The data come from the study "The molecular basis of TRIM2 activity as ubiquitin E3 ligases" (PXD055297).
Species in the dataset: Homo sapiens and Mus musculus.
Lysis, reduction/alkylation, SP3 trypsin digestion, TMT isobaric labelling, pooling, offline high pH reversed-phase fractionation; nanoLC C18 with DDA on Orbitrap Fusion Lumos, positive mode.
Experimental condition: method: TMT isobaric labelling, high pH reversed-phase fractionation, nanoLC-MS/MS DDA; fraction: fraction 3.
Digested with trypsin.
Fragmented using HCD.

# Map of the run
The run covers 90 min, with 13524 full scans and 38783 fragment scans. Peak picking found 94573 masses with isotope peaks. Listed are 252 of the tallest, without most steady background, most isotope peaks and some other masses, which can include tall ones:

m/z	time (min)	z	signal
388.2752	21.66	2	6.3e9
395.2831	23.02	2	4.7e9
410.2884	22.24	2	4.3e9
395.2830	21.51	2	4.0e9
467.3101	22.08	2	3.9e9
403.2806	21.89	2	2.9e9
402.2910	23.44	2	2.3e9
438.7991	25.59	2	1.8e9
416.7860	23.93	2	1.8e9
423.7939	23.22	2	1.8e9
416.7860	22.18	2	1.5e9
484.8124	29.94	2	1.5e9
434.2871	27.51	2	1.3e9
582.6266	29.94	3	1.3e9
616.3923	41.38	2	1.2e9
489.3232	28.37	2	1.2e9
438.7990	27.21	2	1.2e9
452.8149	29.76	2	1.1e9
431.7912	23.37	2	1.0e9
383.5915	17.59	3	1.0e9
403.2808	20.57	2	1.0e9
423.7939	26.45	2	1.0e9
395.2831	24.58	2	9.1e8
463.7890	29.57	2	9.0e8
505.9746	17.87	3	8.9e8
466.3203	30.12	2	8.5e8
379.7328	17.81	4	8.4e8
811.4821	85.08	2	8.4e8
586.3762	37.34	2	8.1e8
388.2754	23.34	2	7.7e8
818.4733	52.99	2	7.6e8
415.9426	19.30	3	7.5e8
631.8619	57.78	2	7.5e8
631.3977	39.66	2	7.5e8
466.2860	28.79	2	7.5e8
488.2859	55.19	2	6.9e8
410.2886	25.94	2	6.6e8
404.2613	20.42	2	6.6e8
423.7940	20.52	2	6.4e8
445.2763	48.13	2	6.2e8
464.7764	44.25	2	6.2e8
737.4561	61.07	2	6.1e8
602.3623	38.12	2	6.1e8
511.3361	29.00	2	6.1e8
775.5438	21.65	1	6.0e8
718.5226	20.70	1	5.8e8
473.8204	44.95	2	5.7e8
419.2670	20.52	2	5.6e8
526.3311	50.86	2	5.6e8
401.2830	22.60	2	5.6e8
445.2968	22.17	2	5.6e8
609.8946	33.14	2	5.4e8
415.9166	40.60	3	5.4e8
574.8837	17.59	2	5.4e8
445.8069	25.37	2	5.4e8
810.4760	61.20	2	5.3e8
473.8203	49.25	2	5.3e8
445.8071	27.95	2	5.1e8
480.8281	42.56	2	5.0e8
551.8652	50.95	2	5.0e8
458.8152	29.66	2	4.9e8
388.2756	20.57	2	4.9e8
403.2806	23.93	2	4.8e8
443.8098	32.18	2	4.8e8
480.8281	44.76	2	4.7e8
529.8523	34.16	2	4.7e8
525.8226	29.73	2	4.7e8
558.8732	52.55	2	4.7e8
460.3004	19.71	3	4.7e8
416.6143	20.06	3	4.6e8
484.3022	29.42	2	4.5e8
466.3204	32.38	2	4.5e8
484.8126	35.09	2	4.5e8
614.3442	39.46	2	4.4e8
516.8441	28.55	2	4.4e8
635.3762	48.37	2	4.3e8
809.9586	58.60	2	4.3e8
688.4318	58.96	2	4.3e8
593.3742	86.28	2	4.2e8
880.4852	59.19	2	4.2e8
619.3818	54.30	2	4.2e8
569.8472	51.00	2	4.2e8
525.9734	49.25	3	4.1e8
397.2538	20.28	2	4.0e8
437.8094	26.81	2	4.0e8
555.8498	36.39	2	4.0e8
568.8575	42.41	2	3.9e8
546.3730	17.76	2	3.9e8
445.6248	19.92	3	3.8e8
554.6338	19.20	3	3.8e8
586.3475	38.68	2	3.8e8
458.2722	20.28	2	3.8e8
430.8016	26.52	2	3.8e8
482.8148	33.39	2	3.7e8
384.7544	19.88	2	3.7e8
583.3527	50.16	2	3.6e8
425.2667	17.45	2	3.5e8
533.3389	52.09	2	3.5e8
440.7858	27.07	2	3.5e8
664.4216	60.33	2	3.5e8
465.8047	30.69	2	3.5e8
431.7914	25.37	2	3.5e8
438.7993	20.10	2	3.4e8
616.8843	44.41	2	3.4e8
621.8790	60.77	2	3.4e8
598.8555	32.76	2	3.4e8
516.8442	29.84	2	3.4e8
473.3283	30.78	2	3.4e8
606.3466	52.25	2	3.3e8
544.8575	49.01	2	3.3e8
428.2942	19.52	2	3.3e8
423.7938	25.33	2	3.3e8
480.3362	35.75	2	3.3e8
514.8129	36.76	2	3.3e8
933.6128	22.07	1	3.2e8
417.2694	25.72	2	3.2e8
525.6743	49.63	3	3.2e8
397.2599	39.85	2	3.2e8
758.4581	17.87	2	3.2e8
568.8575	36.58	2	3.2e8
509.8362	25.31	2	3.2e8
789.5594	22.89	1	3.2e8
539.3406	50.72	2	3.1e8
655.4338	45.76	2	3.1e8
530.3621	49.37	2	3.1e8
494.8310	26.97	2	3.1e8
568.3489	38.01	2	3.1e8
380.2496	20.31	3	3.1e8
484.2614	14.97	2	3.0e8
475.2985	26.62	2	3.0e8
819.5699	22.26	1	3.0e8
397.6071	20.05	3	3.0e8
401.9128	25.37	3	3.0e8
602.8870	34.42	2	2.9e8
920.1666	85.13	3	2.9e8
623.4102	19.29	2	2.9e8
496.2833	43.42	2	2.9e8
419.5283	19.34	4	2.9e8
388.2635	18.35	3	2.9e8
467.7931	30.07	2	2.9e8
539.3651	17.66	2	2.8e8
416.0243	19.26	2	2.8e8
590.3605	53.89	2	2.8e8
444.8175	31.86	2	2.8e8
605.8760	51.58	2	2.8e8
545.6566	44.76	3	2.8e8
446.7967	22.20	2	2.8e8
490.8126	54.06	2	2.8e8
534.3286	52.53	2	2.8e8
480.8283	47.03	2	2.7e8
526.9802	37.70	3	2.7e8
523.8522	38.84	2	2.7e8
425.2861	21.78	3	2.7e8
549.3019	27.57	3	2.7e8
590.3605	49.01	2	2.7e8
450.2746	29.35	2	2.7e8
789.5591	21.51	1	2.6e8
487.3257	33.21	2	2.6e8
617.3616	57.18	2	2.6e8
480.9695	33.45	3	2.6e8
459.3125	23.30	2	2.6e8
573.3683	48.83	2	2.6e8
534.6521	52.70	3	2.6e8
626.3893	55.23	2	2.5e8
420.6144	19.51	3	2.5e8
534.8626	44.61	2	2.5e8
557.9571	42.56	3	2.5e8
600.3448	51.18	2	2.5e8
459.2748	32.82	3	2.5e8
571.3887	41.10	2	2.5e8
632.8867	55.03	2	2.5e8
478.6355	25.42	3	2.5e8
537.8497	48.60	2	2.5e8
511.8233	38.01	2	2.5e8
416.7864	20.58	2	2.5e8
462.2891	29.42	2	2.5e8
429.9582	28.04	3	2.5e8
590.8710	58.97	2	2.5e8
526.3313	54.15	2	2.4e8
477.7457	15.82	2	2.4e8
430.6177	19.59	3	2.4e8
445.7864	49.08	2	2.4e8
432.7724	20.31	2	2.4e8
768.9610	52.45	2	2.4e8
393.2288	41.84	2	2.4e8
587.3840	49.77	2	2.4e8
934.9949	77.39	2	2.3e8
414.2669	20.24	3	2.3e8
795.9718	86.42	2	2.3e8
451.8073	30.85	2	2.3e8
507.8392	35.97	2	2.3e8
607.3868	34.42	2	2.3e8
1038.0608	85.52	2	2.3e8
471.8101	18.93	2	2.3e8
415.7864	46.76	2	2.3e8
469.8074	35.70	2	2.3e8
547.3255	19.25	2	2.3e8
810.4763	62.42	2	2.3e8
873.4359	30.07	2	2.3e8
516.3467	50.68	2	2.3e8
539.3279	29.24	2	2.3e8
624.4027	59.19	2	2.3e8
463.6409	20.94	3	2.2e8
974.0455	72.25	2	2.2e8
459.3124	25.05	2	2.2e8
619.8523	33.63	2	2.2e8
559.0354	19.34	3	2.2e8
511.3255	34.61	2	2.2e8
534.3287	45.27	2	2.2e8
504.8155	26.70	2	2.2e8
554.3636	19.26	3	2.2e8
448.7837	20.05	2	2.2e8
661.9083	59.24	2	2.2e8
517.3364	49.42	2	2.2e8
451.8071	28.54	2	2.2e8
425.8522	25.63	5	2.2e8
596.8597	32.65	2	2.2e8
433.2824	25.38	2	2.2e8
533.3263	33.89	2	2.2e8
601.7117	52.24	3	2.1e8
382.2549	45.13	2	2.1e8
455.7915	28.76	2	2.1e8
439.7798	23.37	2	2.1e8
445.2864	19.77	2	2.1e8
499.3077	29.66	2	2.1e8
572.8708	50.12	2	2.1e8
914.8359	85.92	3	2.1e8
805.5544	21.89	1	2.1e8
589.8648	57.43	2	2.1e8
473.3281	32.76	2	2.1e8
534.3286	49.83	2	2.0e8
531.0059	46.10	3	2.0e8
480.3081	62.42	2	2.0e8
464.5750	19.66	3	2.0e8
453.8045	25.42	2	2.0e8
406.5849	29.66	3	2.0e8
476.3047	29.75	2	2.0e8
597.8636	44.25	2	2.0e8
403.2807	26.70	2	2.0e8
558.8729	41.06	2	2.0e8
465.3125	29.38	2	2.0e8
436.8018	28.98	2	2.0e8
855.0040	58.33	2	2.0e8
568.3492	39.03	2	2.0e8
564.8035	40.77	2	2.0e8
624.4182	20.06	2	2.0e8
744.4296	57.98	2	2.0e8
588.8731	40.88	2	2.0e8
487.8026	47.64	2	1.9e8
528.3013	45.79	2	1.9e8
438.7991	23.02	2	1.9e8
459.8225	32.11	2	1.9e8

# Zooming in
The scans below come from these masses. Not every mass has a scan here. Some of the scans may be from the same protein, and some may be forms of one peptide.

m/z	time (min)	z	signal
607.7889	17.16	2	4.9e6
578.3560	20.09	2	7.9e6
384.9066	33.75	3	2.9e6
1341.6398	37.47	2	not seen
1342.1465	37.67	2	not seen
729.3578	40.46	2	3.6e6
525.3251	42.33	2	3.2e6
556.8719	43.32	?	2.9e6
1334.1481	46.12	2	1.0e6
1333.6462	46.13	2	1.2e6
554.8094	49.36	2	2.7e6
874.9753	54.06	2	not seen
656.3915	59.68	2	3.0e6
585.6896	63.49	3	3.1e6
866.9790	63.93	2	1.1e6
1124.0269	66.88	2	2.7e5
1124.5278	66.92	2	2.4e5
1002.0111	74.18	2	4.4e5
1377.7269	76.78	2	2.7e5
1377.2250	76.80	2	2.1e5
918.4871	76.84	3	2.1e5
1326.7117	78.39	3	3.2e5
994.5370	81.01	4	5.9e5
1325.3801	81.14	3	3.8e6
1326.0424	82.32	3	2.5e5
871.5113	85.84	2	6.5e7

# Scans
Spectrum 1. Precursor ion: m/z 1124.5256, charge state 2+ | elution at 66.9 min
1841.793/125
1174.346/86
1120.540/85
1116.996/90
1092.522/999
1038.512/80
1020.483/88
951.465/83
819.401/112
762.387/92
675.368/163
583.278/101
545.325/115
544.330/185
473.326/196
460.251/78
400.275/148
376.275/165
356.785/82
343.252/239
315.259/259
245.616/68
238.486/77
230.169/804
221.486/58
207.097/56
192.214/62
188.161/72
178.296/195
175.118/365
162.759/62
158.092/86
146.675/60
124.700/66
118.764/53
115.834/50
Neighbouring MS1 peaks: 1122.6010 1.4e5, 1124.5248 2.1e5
Matched peaks: 175.118 -> y1, 460.251 -> y4, 343.252 -> b1, 400.275 -> b2, 544.330 -> b4, 675.368 -> b5, 762.387 -> b6, 158.092 -> y1-NH3, 1120.540 -> b10-H2O, 315.259 -> a1, 230.169 -> cleaved tag
First choice: [TMT6plex]-LGGSMSGMSTVTGGM[Oxidation]GMGLDR selected as M+1
Estimated confidence: 35%
Next best: [TMT6plex]-LGGSMSGMSTVTGGMGM[Oxidation]GLDR selected as M+1 - 30%; [TMT6plex]-LGGSMSGM[Oxidation]STVTGGMGMGLDR selected as M+1 - 25%
Positional isomers that this scan does not fully resolve.
Protein: a variant or close relative of Myelin expression factor 2 (Myef2, Q8C854)

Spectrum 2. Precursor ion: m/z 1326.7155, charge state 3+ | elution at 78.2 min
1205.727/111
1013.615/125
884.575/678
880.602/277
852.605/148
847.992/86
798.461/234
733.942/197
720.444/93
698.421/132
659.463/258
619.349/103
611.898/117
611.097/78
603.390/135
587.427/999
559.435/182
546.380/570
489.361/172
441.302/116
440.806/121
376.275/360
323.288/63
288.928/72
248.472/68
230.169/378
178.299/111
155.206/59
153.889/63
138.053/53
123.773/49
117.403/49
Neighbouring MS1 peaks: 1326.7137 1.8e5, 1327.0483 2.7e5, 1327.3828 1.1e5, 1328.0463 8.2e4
Matched peaks: 376.275 -> y1, 489.361 -> y2, 546.380 -> y3, 659.463 -> y4, 884.575 -> y6, 1013.615 -> y7, 587.427 -> b1, 880.602 -> b4, 440.806 -> b4 2+, 603.390 -> b7 2+, 698.421 -> b8 2+, 733.942 -> b9 2+, 798.461 -> b10 2+, 847.992 -> b11 2+, 559.435 -> a1, 852.605 -> a4, 230.169 -> cleaved tag
First choice: [TMT6plex]-K[TMT6plex]PPVPLDW[Trp->Kynurenin]AEVQSQGEANADQQNEPQLGLK[TMT6plex]
Estimated confidence: 40%
Protein: SUMO-activating enzyme subunit 2 (Uba2, Q9Z1F9), if the peptide is right

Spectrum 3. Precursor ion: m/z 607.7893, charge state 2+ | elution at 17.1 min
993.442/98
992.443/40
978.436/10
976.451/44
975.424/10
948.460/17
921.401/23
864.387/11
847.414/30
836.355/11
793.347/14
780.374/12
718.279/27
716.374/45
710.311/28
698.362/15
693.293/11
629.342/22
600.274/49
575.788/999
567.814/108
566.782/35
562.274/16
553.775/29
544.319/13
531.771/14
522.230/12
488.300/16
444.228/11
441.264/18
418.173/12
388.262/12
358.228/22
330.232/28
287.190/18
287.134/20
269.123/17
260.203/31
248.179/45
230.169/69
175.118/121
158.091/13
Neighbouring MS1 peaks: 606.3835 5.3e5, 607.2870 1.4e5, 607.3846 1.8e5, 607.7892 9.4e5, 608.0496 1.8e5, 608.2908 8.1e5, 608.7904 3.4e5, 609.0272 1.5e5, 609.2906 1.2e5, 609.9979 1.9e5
Matched peaks: 175.118 -> y1, 522.230 -> y4, 710.311 -> y6, 287.190 -> b1, 358.228 -> b2, 780.374 -> b6, 158.091 -> y1-NH3, 287.134 -> y2-NH3, 418.173 -> y3-NH3, 793.347 -> y7-CH4SO, 864.387 -> y8-CH4SO, 441.264 -> b3-CH4SO, 629.342 -> b5-CH4SO, 716.374 -> b6-CH4SO, 847.414 -> b7-CH4SO, 976.451 -> b8-CH4SO, 330.232 -> a2, 575.788 -> parent-CH4SO 2+, 230.169 -> cleaved tag
First choice: [TMT6plex]-GAM[Oxidation]TSSMER
Estimated confidence: 90%
Protein: Myelin expression factor 2 (Myef2, Q8C854)

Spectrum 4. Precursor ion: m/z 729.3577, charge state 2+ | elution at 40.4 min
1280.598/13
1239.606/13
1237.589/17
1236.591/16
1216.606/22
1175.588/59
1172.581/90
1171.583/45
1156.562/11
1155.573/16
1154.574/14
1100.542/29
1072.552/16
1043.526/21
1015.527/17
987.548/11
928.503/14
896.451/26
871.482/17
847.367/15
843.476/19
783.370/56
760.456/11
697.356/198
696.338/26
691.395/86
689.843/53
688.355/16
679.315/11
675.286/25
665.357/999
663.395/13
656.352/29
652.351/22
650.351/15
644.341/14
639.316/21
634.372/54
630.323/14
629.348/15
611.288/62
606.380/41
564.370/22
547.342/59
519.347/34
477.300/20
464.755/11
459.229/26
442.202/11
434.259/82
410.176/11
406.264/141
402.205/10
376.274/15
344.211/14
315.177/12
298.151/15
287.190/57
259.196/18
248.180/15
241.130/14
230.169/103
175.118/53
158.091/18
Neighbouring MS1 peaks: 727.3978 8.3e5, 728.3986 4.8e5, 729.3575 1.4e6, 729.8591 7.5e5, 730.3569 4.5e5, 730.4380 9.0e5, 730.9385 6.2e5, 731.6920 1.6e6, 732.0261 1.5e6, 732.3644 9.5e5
Matched peaks: 175.118 -> y1, 287.190 -> b1, 434.259 -> b2, 547.342 -> b3, 634.372 -> b4, 691.395 -> b5, 158.091 -> y1-NH3, 315.177 -> y3-CH4SO, 402.205 -> y4-CH4SO, 459.229 -> y5-CH4SO, 847.367 -> y9-CH4SO, 871.482 -> b7-CH4SO, 928.503 -> b8-CH4SO, 1072.552 -> b10-CH4SO, 259.196 -> a1, 406.264 -> a2, 519.347 -> a3, 606.380 -> a4, 663.395 -> a5, 697.356 -> parent-CH4SO 2+, 230.169 -> cleaved tag
First choice: [TMT6plex]-GFLSGPM[Oxidation]GSGM[Oxidation]R
Estimated confidence: 99%
Protein: Myelin expression factor 2 (Myef2, Q8C854)

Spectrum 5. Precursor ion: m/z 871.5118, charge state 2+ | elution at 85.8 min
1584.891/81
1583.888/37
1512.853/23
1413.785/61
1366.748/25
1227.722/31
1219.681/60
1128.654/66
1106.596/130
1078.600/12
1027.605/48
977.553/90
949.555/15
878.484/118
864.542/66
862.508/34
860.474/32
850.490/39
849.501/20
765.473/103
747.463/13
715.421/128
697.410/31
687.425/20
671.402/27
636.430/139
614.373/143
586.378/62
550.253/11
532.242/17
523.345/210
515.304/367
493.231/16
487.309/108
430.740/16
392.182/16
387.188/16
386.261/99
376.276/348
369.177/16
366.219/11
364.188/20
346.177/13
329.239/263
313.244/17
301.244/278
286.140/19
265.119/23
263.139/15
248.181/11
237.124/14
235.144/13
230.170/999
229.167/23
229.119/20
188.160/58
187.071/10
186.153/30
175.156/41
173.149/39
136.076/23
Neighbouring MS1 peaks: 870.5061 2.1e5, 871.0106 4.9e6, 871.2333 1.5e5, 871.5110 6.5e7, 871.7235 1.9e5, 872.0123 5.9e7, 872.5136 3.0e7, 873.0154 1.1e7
Matched peaks: 376.276 -> y1, 523.345 -> y2, 636.430 -> y3, 765.473 -> y4, 864.542 -> y5, 1027.605 -> y6, 1128.654 -> y7, 1227.722 -> y8, 1413.785 -> y10, 329.239 -> b1, 386.261 -> b2, 515.304 -> b3, 614.373 -> b4, 715.421 -> b5, 878.484 -> b6, 977.553 -> b7, 1106.596 -> b8, 1219.681 -> b9, 1366.748 -> b10, 747.463 -> y4-H2O, 697.410 -> b5-H2O, 860.474 -> b6-H2O, 301.244 -> a1, 487.309 -> a3, 586.378 -> a4, 687.425 -> a5, 850.490 -> a6, 949.555 -> a7, 1078.600 -> a8, 862.508 -> parent-H2O 2+, 187.071 -> internal GE, 229.119 -> internal EV, 235.144 -> internal YV-CO, 237.124 -> internal TY-CO, 263.139 -> internal YV, 265.119 -> internal TY, 286.140 -> internal GEV, 346.177 -> internal VTY-H2O, 364.188 -> internal VTY, 387.188 -> internal GEVT, 392.182 -> internal YVE, 493.231 -> internal EVTY, 136.076 -> imm(Y), 230.170 -> cleaved tag
First choice: [TMT6plex]-VGEVTYVELFK[TMT6plex]
Estimated confidence: 99%
Protein: Myelin expression factor 2 (Myef2, Q8C854)

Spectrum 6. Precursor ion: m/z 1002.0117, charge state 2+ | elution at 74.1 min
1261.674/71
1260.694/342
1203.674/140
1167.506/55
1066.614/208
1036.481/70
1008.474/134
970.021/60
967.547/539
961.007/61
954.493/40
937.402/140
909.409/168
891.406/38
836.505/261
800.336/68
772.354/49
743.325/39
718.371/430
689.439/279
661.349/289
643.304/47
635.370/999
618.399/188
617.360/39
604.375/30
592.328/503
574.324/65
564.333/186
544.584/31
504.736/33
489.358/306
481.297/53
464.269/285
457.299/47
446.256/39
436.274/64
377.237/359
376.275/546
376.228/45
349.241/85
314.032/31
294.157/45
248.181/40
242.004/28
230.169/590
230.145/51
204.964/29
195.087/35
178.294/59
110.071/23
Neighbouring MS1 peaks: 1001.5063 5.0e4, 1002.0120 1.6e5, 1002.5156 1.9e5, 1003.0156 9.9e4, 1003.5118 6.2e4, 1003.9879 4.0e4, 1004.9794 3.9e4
Matched peaks: 376.275 -> y1, 489.358 -> y2, 618.399 -> y3, 689.439 -> y4, 836.505 -> y5, 967.547 -> y6, 1066.614 -> y7, 1203.674 -> y8, 1260.694 -> y9, 377.237 -> b1, 464.269 -> b2, 592.328 -> b3, 743.325 -> b4, 800.336 -> b5, 937.402 -> b6, 1167.506 -> b8, 446.256 -> b2-H2O, 349.241 -> a1, 436.274 -> a2, 564.333 -> a3, 909.409 -> a6, 195.087 -> internal GH, 294.157 -> internal GHV, 110.071 -> imm(H), 230.169 -> cleaved tag
First choice: [TMT6plex]-FSQC[Trioxidation]GHVMFAEIK[TMT6plex]
Estimated confidence: 90%
Protein: Myelin expression factor 2 (Myef2, Q8C854)

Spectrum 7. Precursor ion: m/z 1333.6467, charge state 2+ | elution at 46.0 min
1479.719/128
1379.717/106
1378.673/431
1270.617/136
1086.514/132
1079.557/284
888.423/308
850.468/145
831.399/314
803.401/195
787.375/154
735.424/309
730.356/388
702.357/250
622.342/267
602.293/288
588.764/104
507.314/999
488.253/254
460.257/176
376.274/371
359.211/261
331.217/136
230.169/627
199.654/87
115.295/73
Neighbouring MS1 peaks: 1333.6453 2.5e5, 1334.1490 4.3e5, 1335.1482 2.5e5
Matched peaks: 376.274 -> y1, 507.314 -> y2, 622.342 -> y3, 735.424 -> y4, 1079.557 -> y7, 1378.673 -> y10, 1479.719 -> y11, 359.211 -> b1, 488.253 -> b2, 602.293 -> b3, 730.356 -> b4, 831.399 -> b5, 888.423 -> b6, 1086.514 -> b8, 1270.617 -> b10-H2O, 331.217 -> a1, 460.257 -> a2, 702.357 -> a4, 230.169 -> cleaved tag
First choice: [TMT6plex]-EENQTGPTTTPSDTQDLDMK[TMT6plex]
Estimated confidence: 99%
Protein: Paralemmin-1 (Palm, Q9Z0P4)

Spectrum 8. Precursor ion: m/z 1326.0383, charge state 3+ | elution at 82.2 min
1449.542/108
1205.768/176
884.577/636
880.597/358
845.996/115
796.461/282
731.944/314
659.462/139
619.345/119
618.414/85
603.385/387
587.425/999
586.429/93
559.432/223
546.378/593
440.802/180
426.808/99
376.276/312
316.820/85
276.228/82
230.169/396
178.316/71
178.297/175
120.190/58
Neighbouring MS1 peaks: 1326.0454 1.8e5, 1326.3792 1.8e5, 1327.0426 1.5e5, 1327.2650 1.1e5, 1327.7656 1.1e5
Matched peaks: 376.276 -> y1, 546.378 -> y3, 659.462 -> y4, 884.577 -> y6, 587.425 -> b1, 880.597 -> b4, 440.802 -> b4 2+, 1205.768 -> b7, 603.385 -> b7 2+, 731.944 -> b9 2+, 796.461 -> b10 2+, 845.996 -> b11 2+, 559.432 -> a1, 619.345 -> internal PPVPLD, 230.169 -> cleaved tag
First choice: [TMT6plex]-K[TMT6plex]PPVPLDWAEVQSQGEAN[Deamidated]ADQQNEPQLGLK[TMT6plex] selected as M+1
Estimated confidence: 30%
Next best: [TMT6plex]-K[TMT6plex]PPVPLDWAEVQSQGEANADQQN[Deamidated]EPQLGLK[TMT6plex] selected as M+1 - 25%; [TMT6plex]-K[TMT6plex]PPVPLDWAEVQSQ[Deamidated]GEANADQQNEPQLGLK[TMT6plex] selected as M+1 - 10%; [TMT6plex]-K[TMT6plex]PPVPLDWAEVQSQGEANADQQ[Deamidated]NEPQLGLK[TMT6plex] selected as M+1 - 5%
Protein: SUMO-activating enzyme subunit 2 (Uba2, Q9Z1F9), if the peptide is right

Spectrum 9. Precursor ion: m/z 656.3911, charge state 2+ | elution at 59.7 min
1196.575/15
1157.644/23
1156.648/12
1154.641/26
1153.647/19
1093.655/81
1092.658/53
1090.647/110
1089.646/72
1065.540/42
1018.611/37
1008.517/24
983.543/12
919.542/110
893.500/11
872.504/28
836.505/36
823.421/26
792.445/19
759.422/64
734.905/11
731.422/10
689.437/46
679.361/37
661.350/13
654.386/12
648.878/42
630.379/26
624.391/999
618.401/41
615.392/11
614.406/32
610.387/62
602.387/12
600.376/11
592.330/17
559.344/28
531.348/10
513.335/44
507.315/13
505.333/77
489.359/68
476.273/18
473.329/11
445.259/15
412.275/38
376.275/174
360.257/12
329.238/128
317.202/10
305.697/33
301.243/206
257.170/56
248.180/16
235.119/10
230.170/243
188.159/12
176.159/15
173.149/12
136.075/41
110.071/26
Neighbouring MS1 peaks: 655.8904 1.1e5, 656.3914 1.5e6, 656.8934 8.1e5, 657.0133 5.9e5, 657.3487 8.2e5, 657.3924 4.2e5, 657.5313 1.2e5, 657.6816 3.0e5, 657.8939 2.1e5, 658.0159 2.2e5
Relative to scan 6, this peptide measures about 691.24 Da lighter. Recurring here: that scan's y1, y2, y3, y4 and y5. Shifted by that mass: that scan's b8 to 476.273 (b2 here).
Matched peaks: 376.275 -> y1, 489.359 -> y2, 618.401 -> y3, 689.437 -> y4, 836.505 -> y5, 983.543 -> y6, 329.238 -> b1, 476.273 -> b2, 823.421 -> b5, 919.542 -> y6-CH4SO, 412.275 -> b2-CH4SO, 559.344 -> b3-CH4SO, 630.379 -> b4-CH4SO, 759.422 -> b5-CH4SO, 872.504 -> b6-CH4SO, 301.243 -> a1, 624.391 -> parent-CH4SO 2+, 230.170 -> cleaved tag
First choice: [TMT6plex]-VM[Oxidation]FAEIK[TMT6plex]
Estimated confidence: 99%
Protein: Myelin expression factor 2 (Myef2, Q8C854)

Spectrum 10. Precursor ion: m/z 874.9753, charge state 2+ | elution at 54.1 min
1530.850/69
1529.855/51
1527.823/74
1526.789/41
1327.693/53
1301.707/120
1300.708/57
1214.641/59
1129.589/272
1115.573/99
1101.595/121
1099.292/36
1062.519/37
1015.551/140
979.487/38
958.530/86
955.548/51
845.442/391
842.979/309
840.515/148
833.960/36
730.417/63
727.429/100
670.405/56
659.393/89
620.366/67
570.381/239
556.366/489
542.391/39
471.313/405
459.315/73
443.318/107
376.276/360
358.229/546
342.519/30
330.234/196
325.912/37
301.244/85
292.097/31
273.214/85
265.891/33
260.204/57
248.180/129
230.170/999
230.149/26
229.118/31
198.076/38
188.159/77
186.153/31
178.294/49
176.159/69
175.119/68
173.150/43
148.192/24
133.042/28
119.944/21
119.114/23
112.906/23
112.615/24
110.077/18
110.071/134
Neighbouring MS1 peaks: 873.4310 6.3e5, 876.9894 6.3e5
Matched peaks: 376.276 -> y1, 620.366 -> y3, 358.229 -> b1, 471.313 -> b2, 570.381 -> b3, 730.417 -> b4, 845.442 -> b5, 958.530 -> b6, 1015.551 -> b7, 1129.589 -> b8, 459.315 -> y2-CH4SO, 556.366 -> y3-CH4SO, 727.429 -> y5-CH4SO, 840.515 -> y6-CH4SO, 955.548 -> y7-CH4SO, 1115.573 -> y8-CH4SO, 1214.641 -> y9-CH4SO, 330.234 -> a1, 443.318 -> a2, 542.391 -> a3, 1101.595 -> a8, 842.979 -> parent-CH4SO 2+, 133.042 -> imm(C(cam)), 230.170 -> cleaved tag
First choice: [TMT6plex]-QLVC[Carbamidomethyl]DLGNPM[Oxidation]K[TMT6plex]
Estimated confidence: 99%
Protein: Integrin alpha-5 (Itga5, P11688)

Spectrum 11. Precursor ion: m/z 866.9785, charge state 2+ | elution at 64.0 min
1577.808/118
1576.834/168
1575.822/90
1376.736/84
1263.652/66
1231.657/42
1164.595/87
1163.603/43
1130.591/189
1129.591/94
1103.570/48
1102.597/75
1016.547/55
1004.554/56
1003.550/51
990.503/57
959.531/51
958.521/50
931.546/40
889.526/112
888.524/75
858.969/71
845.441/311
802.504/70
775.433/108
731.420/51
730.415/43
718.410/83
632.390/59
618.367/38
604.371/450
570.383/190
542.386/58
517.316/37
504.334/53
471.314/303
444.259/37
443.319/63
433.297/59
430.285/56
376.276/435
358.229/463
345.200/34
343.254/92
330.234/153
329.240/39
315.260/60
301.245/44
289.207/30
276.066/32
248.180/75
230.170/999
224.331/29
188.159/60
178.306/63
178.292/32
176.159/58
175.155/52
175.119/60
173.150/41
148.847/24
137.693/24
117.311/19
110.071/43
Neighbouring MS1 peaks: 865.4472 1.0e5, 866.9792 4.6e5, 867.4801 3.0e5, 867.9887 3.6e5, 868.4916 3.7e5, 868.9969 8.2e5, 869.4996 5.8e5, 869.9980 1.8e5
Compared with scan 10, the neutral mass is about 15.99 Da lighter. Shared peaks include that scan's b1, b2, b3, b4, b5, b6, b8 and y1. Moved by the same mass: scan 10's y3 to 604.371.
Matched peaks: 376.276 -> y1, 604.371 -> y3, 718.410 -> y4, 775.433 -> y5, 888.524 -> y6, 1003.550 -> y7, 358.229 -> b1, 471.314 -> b2, 570.383 -> b3, 730.415 -> b4, 845.441 -> b5, 958.521 -> b6, 1129.591 -> b8, 330.234 -> a1, 443.319 -> a2, 542.386 -> a3, 276.066 -> internal C[Carbamidomethyl]D, 230.170 -> cleaved tag, 959.531 -> b6 M+1, 1004.554 -> y7 M+1
First choice: [TMT6plex]-QLVC[Carbamidomethyl]DLGNPMK[TMT6plex]
Estimated confidence: 99%
Protein: Integrin alpha-5 (Itga5, P11688)

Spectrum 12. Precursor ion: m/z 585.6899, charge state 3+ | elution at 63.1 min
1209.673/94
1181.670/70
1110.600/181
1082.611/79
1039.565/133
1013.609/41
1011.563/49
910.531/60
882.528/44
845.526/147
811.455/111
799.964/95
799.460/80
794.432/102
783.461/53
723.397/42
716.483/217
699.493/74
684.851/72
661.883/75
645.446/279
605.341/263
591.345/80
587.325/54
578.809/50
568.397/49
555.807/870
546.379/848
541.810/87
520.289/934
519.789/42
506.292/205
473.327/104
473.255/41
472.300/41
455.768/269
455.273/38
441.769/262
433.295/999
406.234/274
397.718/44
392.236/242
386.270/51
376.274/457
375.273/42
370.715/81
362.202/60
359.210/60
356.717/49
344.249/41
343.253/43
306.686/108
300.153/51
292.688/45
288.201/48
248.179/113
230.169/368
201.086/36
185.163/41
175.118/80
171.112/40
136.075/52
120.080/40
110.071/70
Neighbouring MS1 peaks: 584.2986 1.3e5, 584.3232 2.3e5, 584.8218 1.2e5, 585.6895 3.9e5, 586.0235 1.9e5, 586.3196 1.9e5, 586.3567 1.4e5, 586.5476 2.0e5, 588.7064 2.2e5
Matched peaks: 376.274 -> y1, 433.295 -> y2, 546.379 -> y3, 645.446 -> y4, 716.483 -> y5, 845.526 -> y6, 386.270 -> b1, 306.686 -> b3 2+, 370.715 -> b4 2+, 811.455 -> b5, 406.234 -> b5 2+, 910.531 -> b6, 455.768 -> b6 2+, 1039.565 -> b7, 520.289 -> b7 2+, 1110.600 -> b8, 555.807 -> b8 2+, 1209.673 -> b9, 605.341 -> b9 2+, 661.883 -> b10 2+, 723.397 -> b4-NH3, 362.202 -> b4-NH3 2+, 794.432 -> b5-NH3, 397.718 -> b5-NH3 2+, 783.461 -> a5, 882.528 -> a6, 1082.611 -> a8, 171.112 -> internal AV, 201.086 -> internal EA, 300.153 -> internal AVE, 230.169 -> cleaved tag
First choice: [TMT6plex]-RPEQAVEAVLGK[TMT6plex]
Estimated confidence: 99%
Protein: Lethal(2) giant larvae protein homolog 1 (Llgl1, Q80Y17)

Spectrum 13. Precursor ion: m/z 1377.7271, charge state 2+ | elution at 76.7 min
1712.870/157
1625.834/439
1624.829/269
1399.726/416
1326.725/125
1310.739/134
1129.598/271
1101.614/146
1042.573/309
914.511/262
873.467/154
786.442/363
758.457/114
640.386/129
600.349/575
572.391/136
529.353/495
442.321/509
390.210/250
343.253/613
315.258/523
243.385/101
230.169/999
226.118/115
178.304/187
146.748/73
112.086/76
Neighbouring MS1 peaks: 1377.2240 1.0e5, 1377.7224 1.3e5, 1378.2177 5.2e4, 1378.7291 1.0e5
Matched peaks: 390.210 -> y4, 600.349 -> y6, 873.467 -> y8, 1399.726 -> y14, 1624.829 -> y16, 343.253 -> b1, 442.321 -> b2, 529.353 -> b3, 786.442 -> b6, 914.511 -> b7, 1042.573 -> b8, 1129.598 -> b9, 315.258 -> a1, 758.457 -> a6, 1101.614 -> a9, 226.118 -> internal PQ, 112.086 -> imm(R-NH3), 230.169 -> cleaved tag, 1625.834 -> y16 M+1
First choice: [TMT6plex]-IVSAGEQQSPQPASSALSWPITGGR selected as M+1
Estimated confidence: 90%
Protein: Lethal(2) giant larvae protein homolog 1 (Llgl1, Q80Y17)

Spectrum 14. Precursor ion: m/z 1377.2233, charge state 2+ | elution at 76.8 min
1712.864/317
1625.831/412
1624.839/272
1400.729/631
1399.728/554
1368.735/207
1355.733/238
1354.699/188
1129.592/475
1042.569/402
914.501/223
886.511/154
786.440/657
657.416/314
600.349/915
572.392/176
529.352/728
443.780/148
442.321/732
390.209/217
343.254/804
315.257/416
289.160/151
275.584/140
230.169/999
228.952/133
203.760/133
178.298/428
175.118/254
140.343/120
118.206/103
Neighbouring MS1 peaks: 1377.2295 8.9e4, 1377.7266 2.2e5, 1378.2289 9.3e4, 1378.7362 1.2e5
Matched peaks: 175.118 -> y1, 289.160 -> y3, 390.209 -> y4, 600.349 -> y6, 1399.728 -> y14, 1624.839 -> y16, 343.254 -> b1, 442.321 -> b2, 529.352 -> b3, 657.416 -> b5, 914.501 -> b7, 1042.569 -> b8, 1129.592 -> b9, 1354.699 -> b11, 315.257 -> a1, 886.511 -> a7, 230.169 -> cleaved tag, 1400.729 -> y14 M+1, 1625.831 -> y16 M+1
First choice: [TMT6plex]-IVSAGEQQSPQPASSALSWPITGGR
Estimated confidence: 99%
Protein: Lethal(2) giant larvae protein homolog 1 (Llgl1, Q80Y17)

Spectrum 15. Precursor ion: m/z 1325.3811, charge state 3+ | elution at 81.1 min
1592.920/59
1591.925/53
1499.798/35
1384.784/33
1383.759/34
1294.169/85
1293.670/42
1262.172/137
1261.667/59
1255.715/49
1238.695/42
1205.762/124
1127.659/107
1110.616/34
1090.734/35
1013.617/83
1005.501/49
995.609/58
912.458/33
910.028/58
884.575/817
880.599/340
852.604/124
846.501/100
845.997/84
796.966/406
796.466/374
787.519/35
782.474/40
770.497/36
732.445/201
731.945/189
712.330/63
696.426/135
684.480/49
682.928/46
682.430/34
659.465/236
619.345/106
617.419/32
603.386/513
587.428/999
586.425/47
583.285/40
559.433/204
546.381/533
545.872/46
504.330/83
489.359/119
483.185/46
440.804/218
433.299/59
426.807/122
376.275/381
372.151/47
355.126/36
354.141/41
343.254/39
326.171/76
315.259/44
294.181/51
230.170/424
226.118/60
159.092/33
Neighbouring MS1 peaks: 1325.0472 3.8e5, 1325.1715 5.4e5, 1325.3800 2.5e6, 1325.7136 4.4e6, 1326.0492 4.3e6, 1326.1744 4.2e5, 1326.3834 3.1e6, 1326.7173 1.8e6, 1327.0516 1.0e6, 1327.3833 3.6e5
Matched peaks: 376.275 -> y1, 489.359 -> y2, 546.381 -> y3, 659.465 -> y4, 787.519 -> y5, 884.575 -> y6, 1013.617 -> y7, 1127.659 -> y8, 1255.715 -> y9, 587.428 -> b1, 684.480 -> b2, 880.599 -> b4, 440.804 -> b4 2+, 1090.734 -> b6, 545.872 -> b6 2+, 1205.762 -> b7, 603.386 -> b7 2+, 696.426 -> b8 2+, 731.945 -> b9 2+, 1591.925 -> b10, 796.466 -> b10 2+, 845.997 -> b11 2+, 910.028 -> b12 2+, 770.497 -> y5-NH3, 995.609 -> y7-H2O, 1238.695 -> y9-NH3, 559.433 -> a1, 852.604 -> a4, 226.118 -> internal PQ, 294.181 -> internal PPV, 326.171 -> internal PLD, 372.151 -> internal DQQ, 583.285 -> internal PLDWA, 619.345 -> internal PPVPLD, 712.330 -> internal PLDWAE, 159.092 -> imm(W), 230.170 -> cleaved tag, 732.445 -> b9 2+ M+1, 796.966 -> b10 2+ M+1, 846.501 -> b11 2+ M+1, 1592.920 -> b10 M+1
First choice: [TMT6plex]-K[TMT6plex]PPVPLDWAEVQSQGEANADQQNEPQLGLK[TMT6plex]
Estimated confidence: 99%
Protein: SUMO-activating enzyme subunit 2 (Uba2, Q9Z1F9)

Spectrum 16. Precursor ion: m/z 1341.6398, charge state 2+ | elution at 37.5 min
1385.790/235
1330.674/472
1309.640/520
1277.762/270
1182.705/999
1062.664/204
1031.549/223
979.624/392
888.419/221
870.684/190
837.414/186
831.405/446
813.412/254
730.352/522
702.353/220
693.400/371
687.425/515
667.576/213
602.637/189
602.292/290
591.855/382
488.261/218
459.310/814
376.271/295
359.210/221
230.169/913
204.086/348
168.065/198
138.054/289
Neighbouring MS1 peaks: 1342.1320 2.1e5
Relative to scan 7, the neutral mass is about 15.99 Da heavier. Recurring here: scan 7's b1, b2, b3, b4, b5, b6 and y1.
Matched peaks: 376.271 -> y1, 359.210 -> b1, 488.261 -> b2, 602.292 -> b3, 730.352 -> b4, 831.405 -> b5, 888.419 -> b6, 459.310 -> y2-CH4SO, 1031.549 -> y7-CH4SO, 702.353 -> a4, 1309.640 -> parent-CH4SO 2+, 230.169 -> cleaved tag
First choice: [TMT6plex]-EENQTGPTTTPSDTQDLDM[Oxidation]K[TMT6plex]
Estimated confidence: 90%
Protein: Paralemmin-1 (Palm, Q9Z0P4)

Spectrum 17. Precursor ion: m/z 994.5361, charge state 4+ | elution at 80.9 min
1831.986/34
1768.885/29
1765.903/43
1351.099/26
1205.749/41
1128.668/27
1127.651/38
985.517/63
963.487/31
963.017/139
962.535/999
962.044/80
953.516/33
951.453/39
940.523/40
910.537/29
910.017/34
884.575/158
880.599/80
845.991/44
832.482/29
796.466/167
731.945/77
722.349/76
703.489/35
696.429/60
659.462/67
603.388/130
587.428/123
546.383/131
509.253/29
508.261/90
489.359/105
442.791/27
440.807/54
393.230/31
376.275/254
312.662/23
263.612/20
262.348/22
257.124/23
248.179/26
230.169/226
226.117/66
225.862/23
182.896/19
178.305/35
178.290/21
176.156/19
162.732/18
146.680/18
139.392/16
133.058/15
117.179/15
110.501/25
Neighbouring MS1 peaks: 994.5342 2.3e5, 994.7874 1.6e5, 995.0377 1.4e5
Matched peaks: 376.275 -> y1, 489.359 -> y2, 546.383 -> y3, 659.462 -> y4, 884.575 -> y6, 442.791 -> y6 2+, 1127.651 -> y8, 587.428 -> b1, 880.599 -> b4, 440.807 -> b4 2+, 1205.749 -> b7, 603.388 -> b7 2+, 696.429 -> b8 2+, 731.945 -> b9 2+, 796.466 -> b10 2+, 845.991 -> b11 2+, 910.017 -> b12 2+, 257.124 -> internal ANA, 230.169 -> cleaved tag
First choice: [TMT6plex]-K[TMT6plex]PPVPLDWAEVQSQGEANADQQNEPQLGLK[TMT6plex] selected as M+1
Estimated confidence: 80%
Protein: SUMO-activating enzyme subunit 2 (Uba2, Q9Z1F9), if the peptide is right

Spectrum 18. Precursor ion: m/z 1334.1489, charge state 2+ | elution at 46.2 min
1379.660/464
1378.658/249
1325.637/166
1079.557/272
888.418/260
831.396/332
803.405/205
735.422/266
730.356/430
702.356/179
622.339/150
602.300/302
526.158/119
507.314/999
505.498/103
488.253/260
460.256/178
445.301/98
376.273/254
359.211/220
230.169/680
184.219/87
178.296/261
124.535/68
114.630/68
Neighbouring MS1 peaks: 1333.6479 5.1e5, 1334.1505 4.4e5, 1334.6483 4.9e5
Matched peaks: 376.273 -> y1, 507.314 -> y2, 622.339 -> y3, 735.422 -> y4, 1079.557 -> y7, 1378.658 -> y10, 359.211 -> b1, 488.253 -> b2, 602.300 -> b3, 730.356 -> b4, 831.396 -> b5, 888.418 -> b6, 460.256 -> a2, 702.356 -> a4, 803.405 -> a5, 230.169 -> cleaved tag, 1379.660 -> y10 M+1
First choice: [TMT6plex]-EENQTGPTTTPSDTQDLDMK[TMT6plex] selected as M+1
Estimated confidence: 99%
Protein: Paralemmin-1 (Palm, Q9Z0P4)

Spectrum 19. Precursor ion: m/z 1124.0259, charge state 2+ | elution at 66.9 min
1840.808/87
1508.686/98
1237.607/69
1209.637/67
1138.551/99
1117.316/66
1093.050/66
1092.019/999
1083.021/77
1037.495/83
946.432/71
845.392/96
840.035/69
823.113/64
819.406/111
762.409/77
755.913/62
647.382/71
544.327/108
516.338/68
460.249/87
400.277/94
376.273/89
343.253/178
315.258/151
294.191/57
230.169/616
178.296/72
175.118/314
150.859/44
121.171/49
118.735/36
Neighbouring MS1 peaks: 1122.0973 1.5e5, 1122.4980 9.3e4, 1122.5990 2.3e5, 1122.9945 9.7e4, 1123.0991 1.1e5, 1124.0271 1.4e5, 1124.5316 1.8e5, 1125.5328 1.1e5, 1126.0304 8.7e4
Matched peaks: 175.118 -> y1, 460.249 -> y4, 343.253 -> b1, 400.277 -> b2, 544.327 -> b4, 762.409 -> b6, 1037.495 -> b9, 1138.551 -> b10, 1237.607 -> b11, 845.392 -> y9-CH4SO, 946.432 -> y10-CH4SO, 1508.686 -> y16-CH4SO, 315.258 -> a1, 1092.019 -> parent-CH4SO 2+, 230.169 -> cleaved tag
First choice: [TMT6plex]-LGGSMSGMSTVTGGM[Oxidation]GMGLDR
Estimated confidence: 50%
Next best: [TMT6plex]-LGGSMSGMSTVTGGMGM[Oxidation]GLDR - 40%
Positional isomers that this scan does not fully resolve.
Protein: a variant or close relative of Myelin expression factor 2 (Myef2, Q8C854)

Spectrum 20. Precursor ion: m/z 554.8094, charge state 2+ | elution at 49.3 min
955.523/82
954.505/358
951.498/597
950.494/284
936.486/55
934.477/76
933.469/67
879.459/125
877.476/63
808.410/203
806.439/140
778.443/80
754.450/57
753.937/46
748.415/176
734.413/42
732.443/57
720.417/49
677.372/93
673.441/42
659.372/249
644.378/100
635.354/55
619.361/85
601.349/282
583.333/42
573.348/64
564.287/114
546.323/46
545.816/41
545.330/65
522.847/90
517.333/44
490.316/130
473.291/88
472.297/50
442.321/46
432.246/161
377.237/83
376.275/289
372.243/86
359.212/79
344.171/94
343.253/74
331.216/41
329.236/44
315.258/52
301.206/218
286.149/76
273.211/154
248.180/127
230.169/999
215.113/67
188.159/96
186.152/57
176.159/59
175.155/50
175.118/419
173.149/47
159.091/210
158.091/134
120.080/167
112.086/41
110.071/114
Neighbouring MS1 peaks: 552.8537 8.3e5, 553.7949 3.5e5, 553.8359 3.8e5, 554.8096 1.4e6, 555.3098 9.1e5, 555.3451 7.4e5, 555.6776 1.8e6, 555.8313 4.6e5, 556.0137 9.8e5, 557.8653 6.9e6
Matched peaks: 175.118 -> y1, 564.287 -> y6, 677.372 -> y7, 808.410 -> y8, 301.206 -> b1, 432.246 -> b2, 545.330 -> b3, 659.372 -> b5, 806.439 -> b6, 877.476 -> b7, 158.091 -> y1-NH3, 215.113 -> y2-NH3, 286.149 -> y3-NH3, 273.211 -> a1, 517.333 -> a3, 778.443 -> a6, 112.086 -> imm(R-NH3), 120.080 -> imm(F), 230.169 -> cleaved tag
First choice: [TMT6plex]-AMIGGFAGR
Estimated confidence: 99%
Protein: Myelin expression factor 2 (Myef2, Q8C854)

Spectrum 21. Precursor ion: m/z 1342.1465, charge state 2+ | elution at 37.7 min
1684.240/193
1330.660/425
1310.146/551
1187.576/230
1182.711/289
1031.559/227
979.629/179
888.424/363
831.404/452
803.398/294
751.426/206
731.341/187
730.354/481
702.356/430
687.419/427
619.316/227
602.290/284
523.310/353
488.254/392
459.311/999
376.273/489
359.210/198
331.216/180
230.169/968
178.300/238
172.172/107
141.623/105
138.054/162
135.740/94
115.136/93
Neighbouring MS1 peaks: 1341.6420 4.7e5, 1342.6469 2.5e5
Matched peaks: 376.273 -> y1, 523.310 -> y2, 751.426 -> y4, 359.210 -> b1, 488.254 -> b2, 602.290 -> b3, 730.354 -> b4, 831.404 -> b5, 888.424 -> b6, 1187.576 -> b9, 459.311 -> y2-CH4SO, 687.419 -> y4-CH4SO, 1031.559 -> y7-CH4SO, 1330.660 -> y10-CH4SO, 331.216 -> a1, 702.356 -> a4, 230.169 -> cleaved tag
First choice: [TMT6plex]-EENQTGPTTTPSDTQDLDM[Oxidation]K[TMT6plex] selected as M+1
Estimated confidence: 99%
Protein: Paralemmin-1 (Palm, Q9Z0P4)

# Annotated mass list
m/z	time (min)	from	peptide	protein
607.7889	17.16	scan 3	[TMT6plex]-GAM[Oxidation]TSSMER	Myef2
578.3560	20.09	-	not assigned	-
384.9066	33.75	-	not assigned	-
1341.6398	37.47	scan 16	[TMT6plex]-EENQTGPTTTPSDTQDLDM[Oxidation]K[TMT6plex]	Palm
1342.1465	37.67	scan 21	[TMT6plex]-EENQTGPTTTPSDTQDLDM[Oxidation]K[TMT6plex] selected as M+1	Palm
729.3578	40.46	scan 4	[TMT6plex]-GFLSGPM[Oxidation]GSGM[Oxidation]R	Myef2
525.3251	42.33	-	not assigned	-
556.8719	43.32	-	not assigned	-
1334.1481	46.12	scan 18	[TMT6plex]-EENQTGPTTTPSDTQDLDMK[TMT6plex] selected as M+1	Palm
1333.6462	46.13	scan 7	[TMT6plex]-EENQTGPTTTPSDTQDLDMK[TMT6plex]	Palm
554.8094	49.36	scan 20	[TMT6plex]-AMIGGFAGR	Myef2
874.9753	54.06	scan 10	[TMT6plex]-QLVC[Carbamidomethyl]DLGNPM[Oxidation]K[TMT6plex]	Itga5
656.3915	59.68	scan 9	[TMT6plex]-VM[Oxidation]FAEIK[TMT6plex]	Myef2
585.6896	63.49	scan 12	[TMT6plex]-RPEQAVEAVLGK[TMT6plex]	Llgl1
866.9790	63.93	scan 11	[TMT6plex]-QLVC[Carbamidomethyl]DLGNPMK[TMT6plex]	Itga5
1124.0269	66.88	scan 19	[TMT6plex]-LGGSMSGMSTVTGGM[Oxidation]GMGLDR (site uncertain)	a variant or close relative of Myef2
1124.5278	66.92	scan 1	[TMT6plex]-LGGSMSGMSTVTGGM[Oxidation]GMGLDR selected as M+1 (site uncertain)	a variant or close relative of Myef2
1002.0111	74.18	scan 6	[TMT6plex]-FSQC[Trioxidation]GHVMFAEIK[TMT6plex]	Myef2
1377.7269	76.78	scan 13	[TMT6plex]-IVSAGEQQSPQPASSALSWPITGGR selected as M+1	Llgl1
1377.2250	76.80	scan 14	[TMT6plex]-IVSAGEQQSPQPASSALSWPITGGR	Llgl1
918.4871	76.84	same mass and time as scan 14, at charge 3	[TMT6plex]-IVSAGEQQSPQPASSALSWPITGGR	Llgl1
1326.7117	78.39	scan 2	[TMT6plex]-K[TMT6plex]PPVPLDW[Trp->Kynurenin]AEVQSQGEANADQQNEPQLGLK[TMT6plex] (only a guess)	Uba2, if the peptide is right
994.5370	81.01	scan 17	[TMT6plex]-K[TMT6plex]PPVPLDWAEVQSQGEANADQQNEPQLGLK[TMT6plex] selected as M+1 (uncertain)	Uba2, if the peptide is right
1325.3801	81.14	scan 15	[TMT6plex]-K[TMT6plex]PPVPLDWAEVQSQGEANADQQNEPQLGLK[TMT6plex]	Uba2
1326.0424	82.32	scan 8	[TMT6plex]-K[TMT6plex]PPVPLDWAEVQSQGEAN[Deamidated]ADQQNEPQLGLK[TMT6plex] selected as M+1 (only a guess)	Uba2, if the peptide is right
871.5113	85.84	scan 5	[TMT6plex]-VGEVTYVELFK[TMT6plex]	Myef2

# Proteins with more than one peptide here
- Scans 1, 3, 4, 5, 6, 9, 19 and 20: 7 peptides of Myelin expression factor 2 (Myef2, Q8C854) or of its close relatives.
- Scans 12, 13 and 14: 2 peptides of Lethal(2) giant larvae protein homolog 1 (Llgl1, Q80Y17). These scans cover residues 411-435 and 768-779 of its 1036 residues.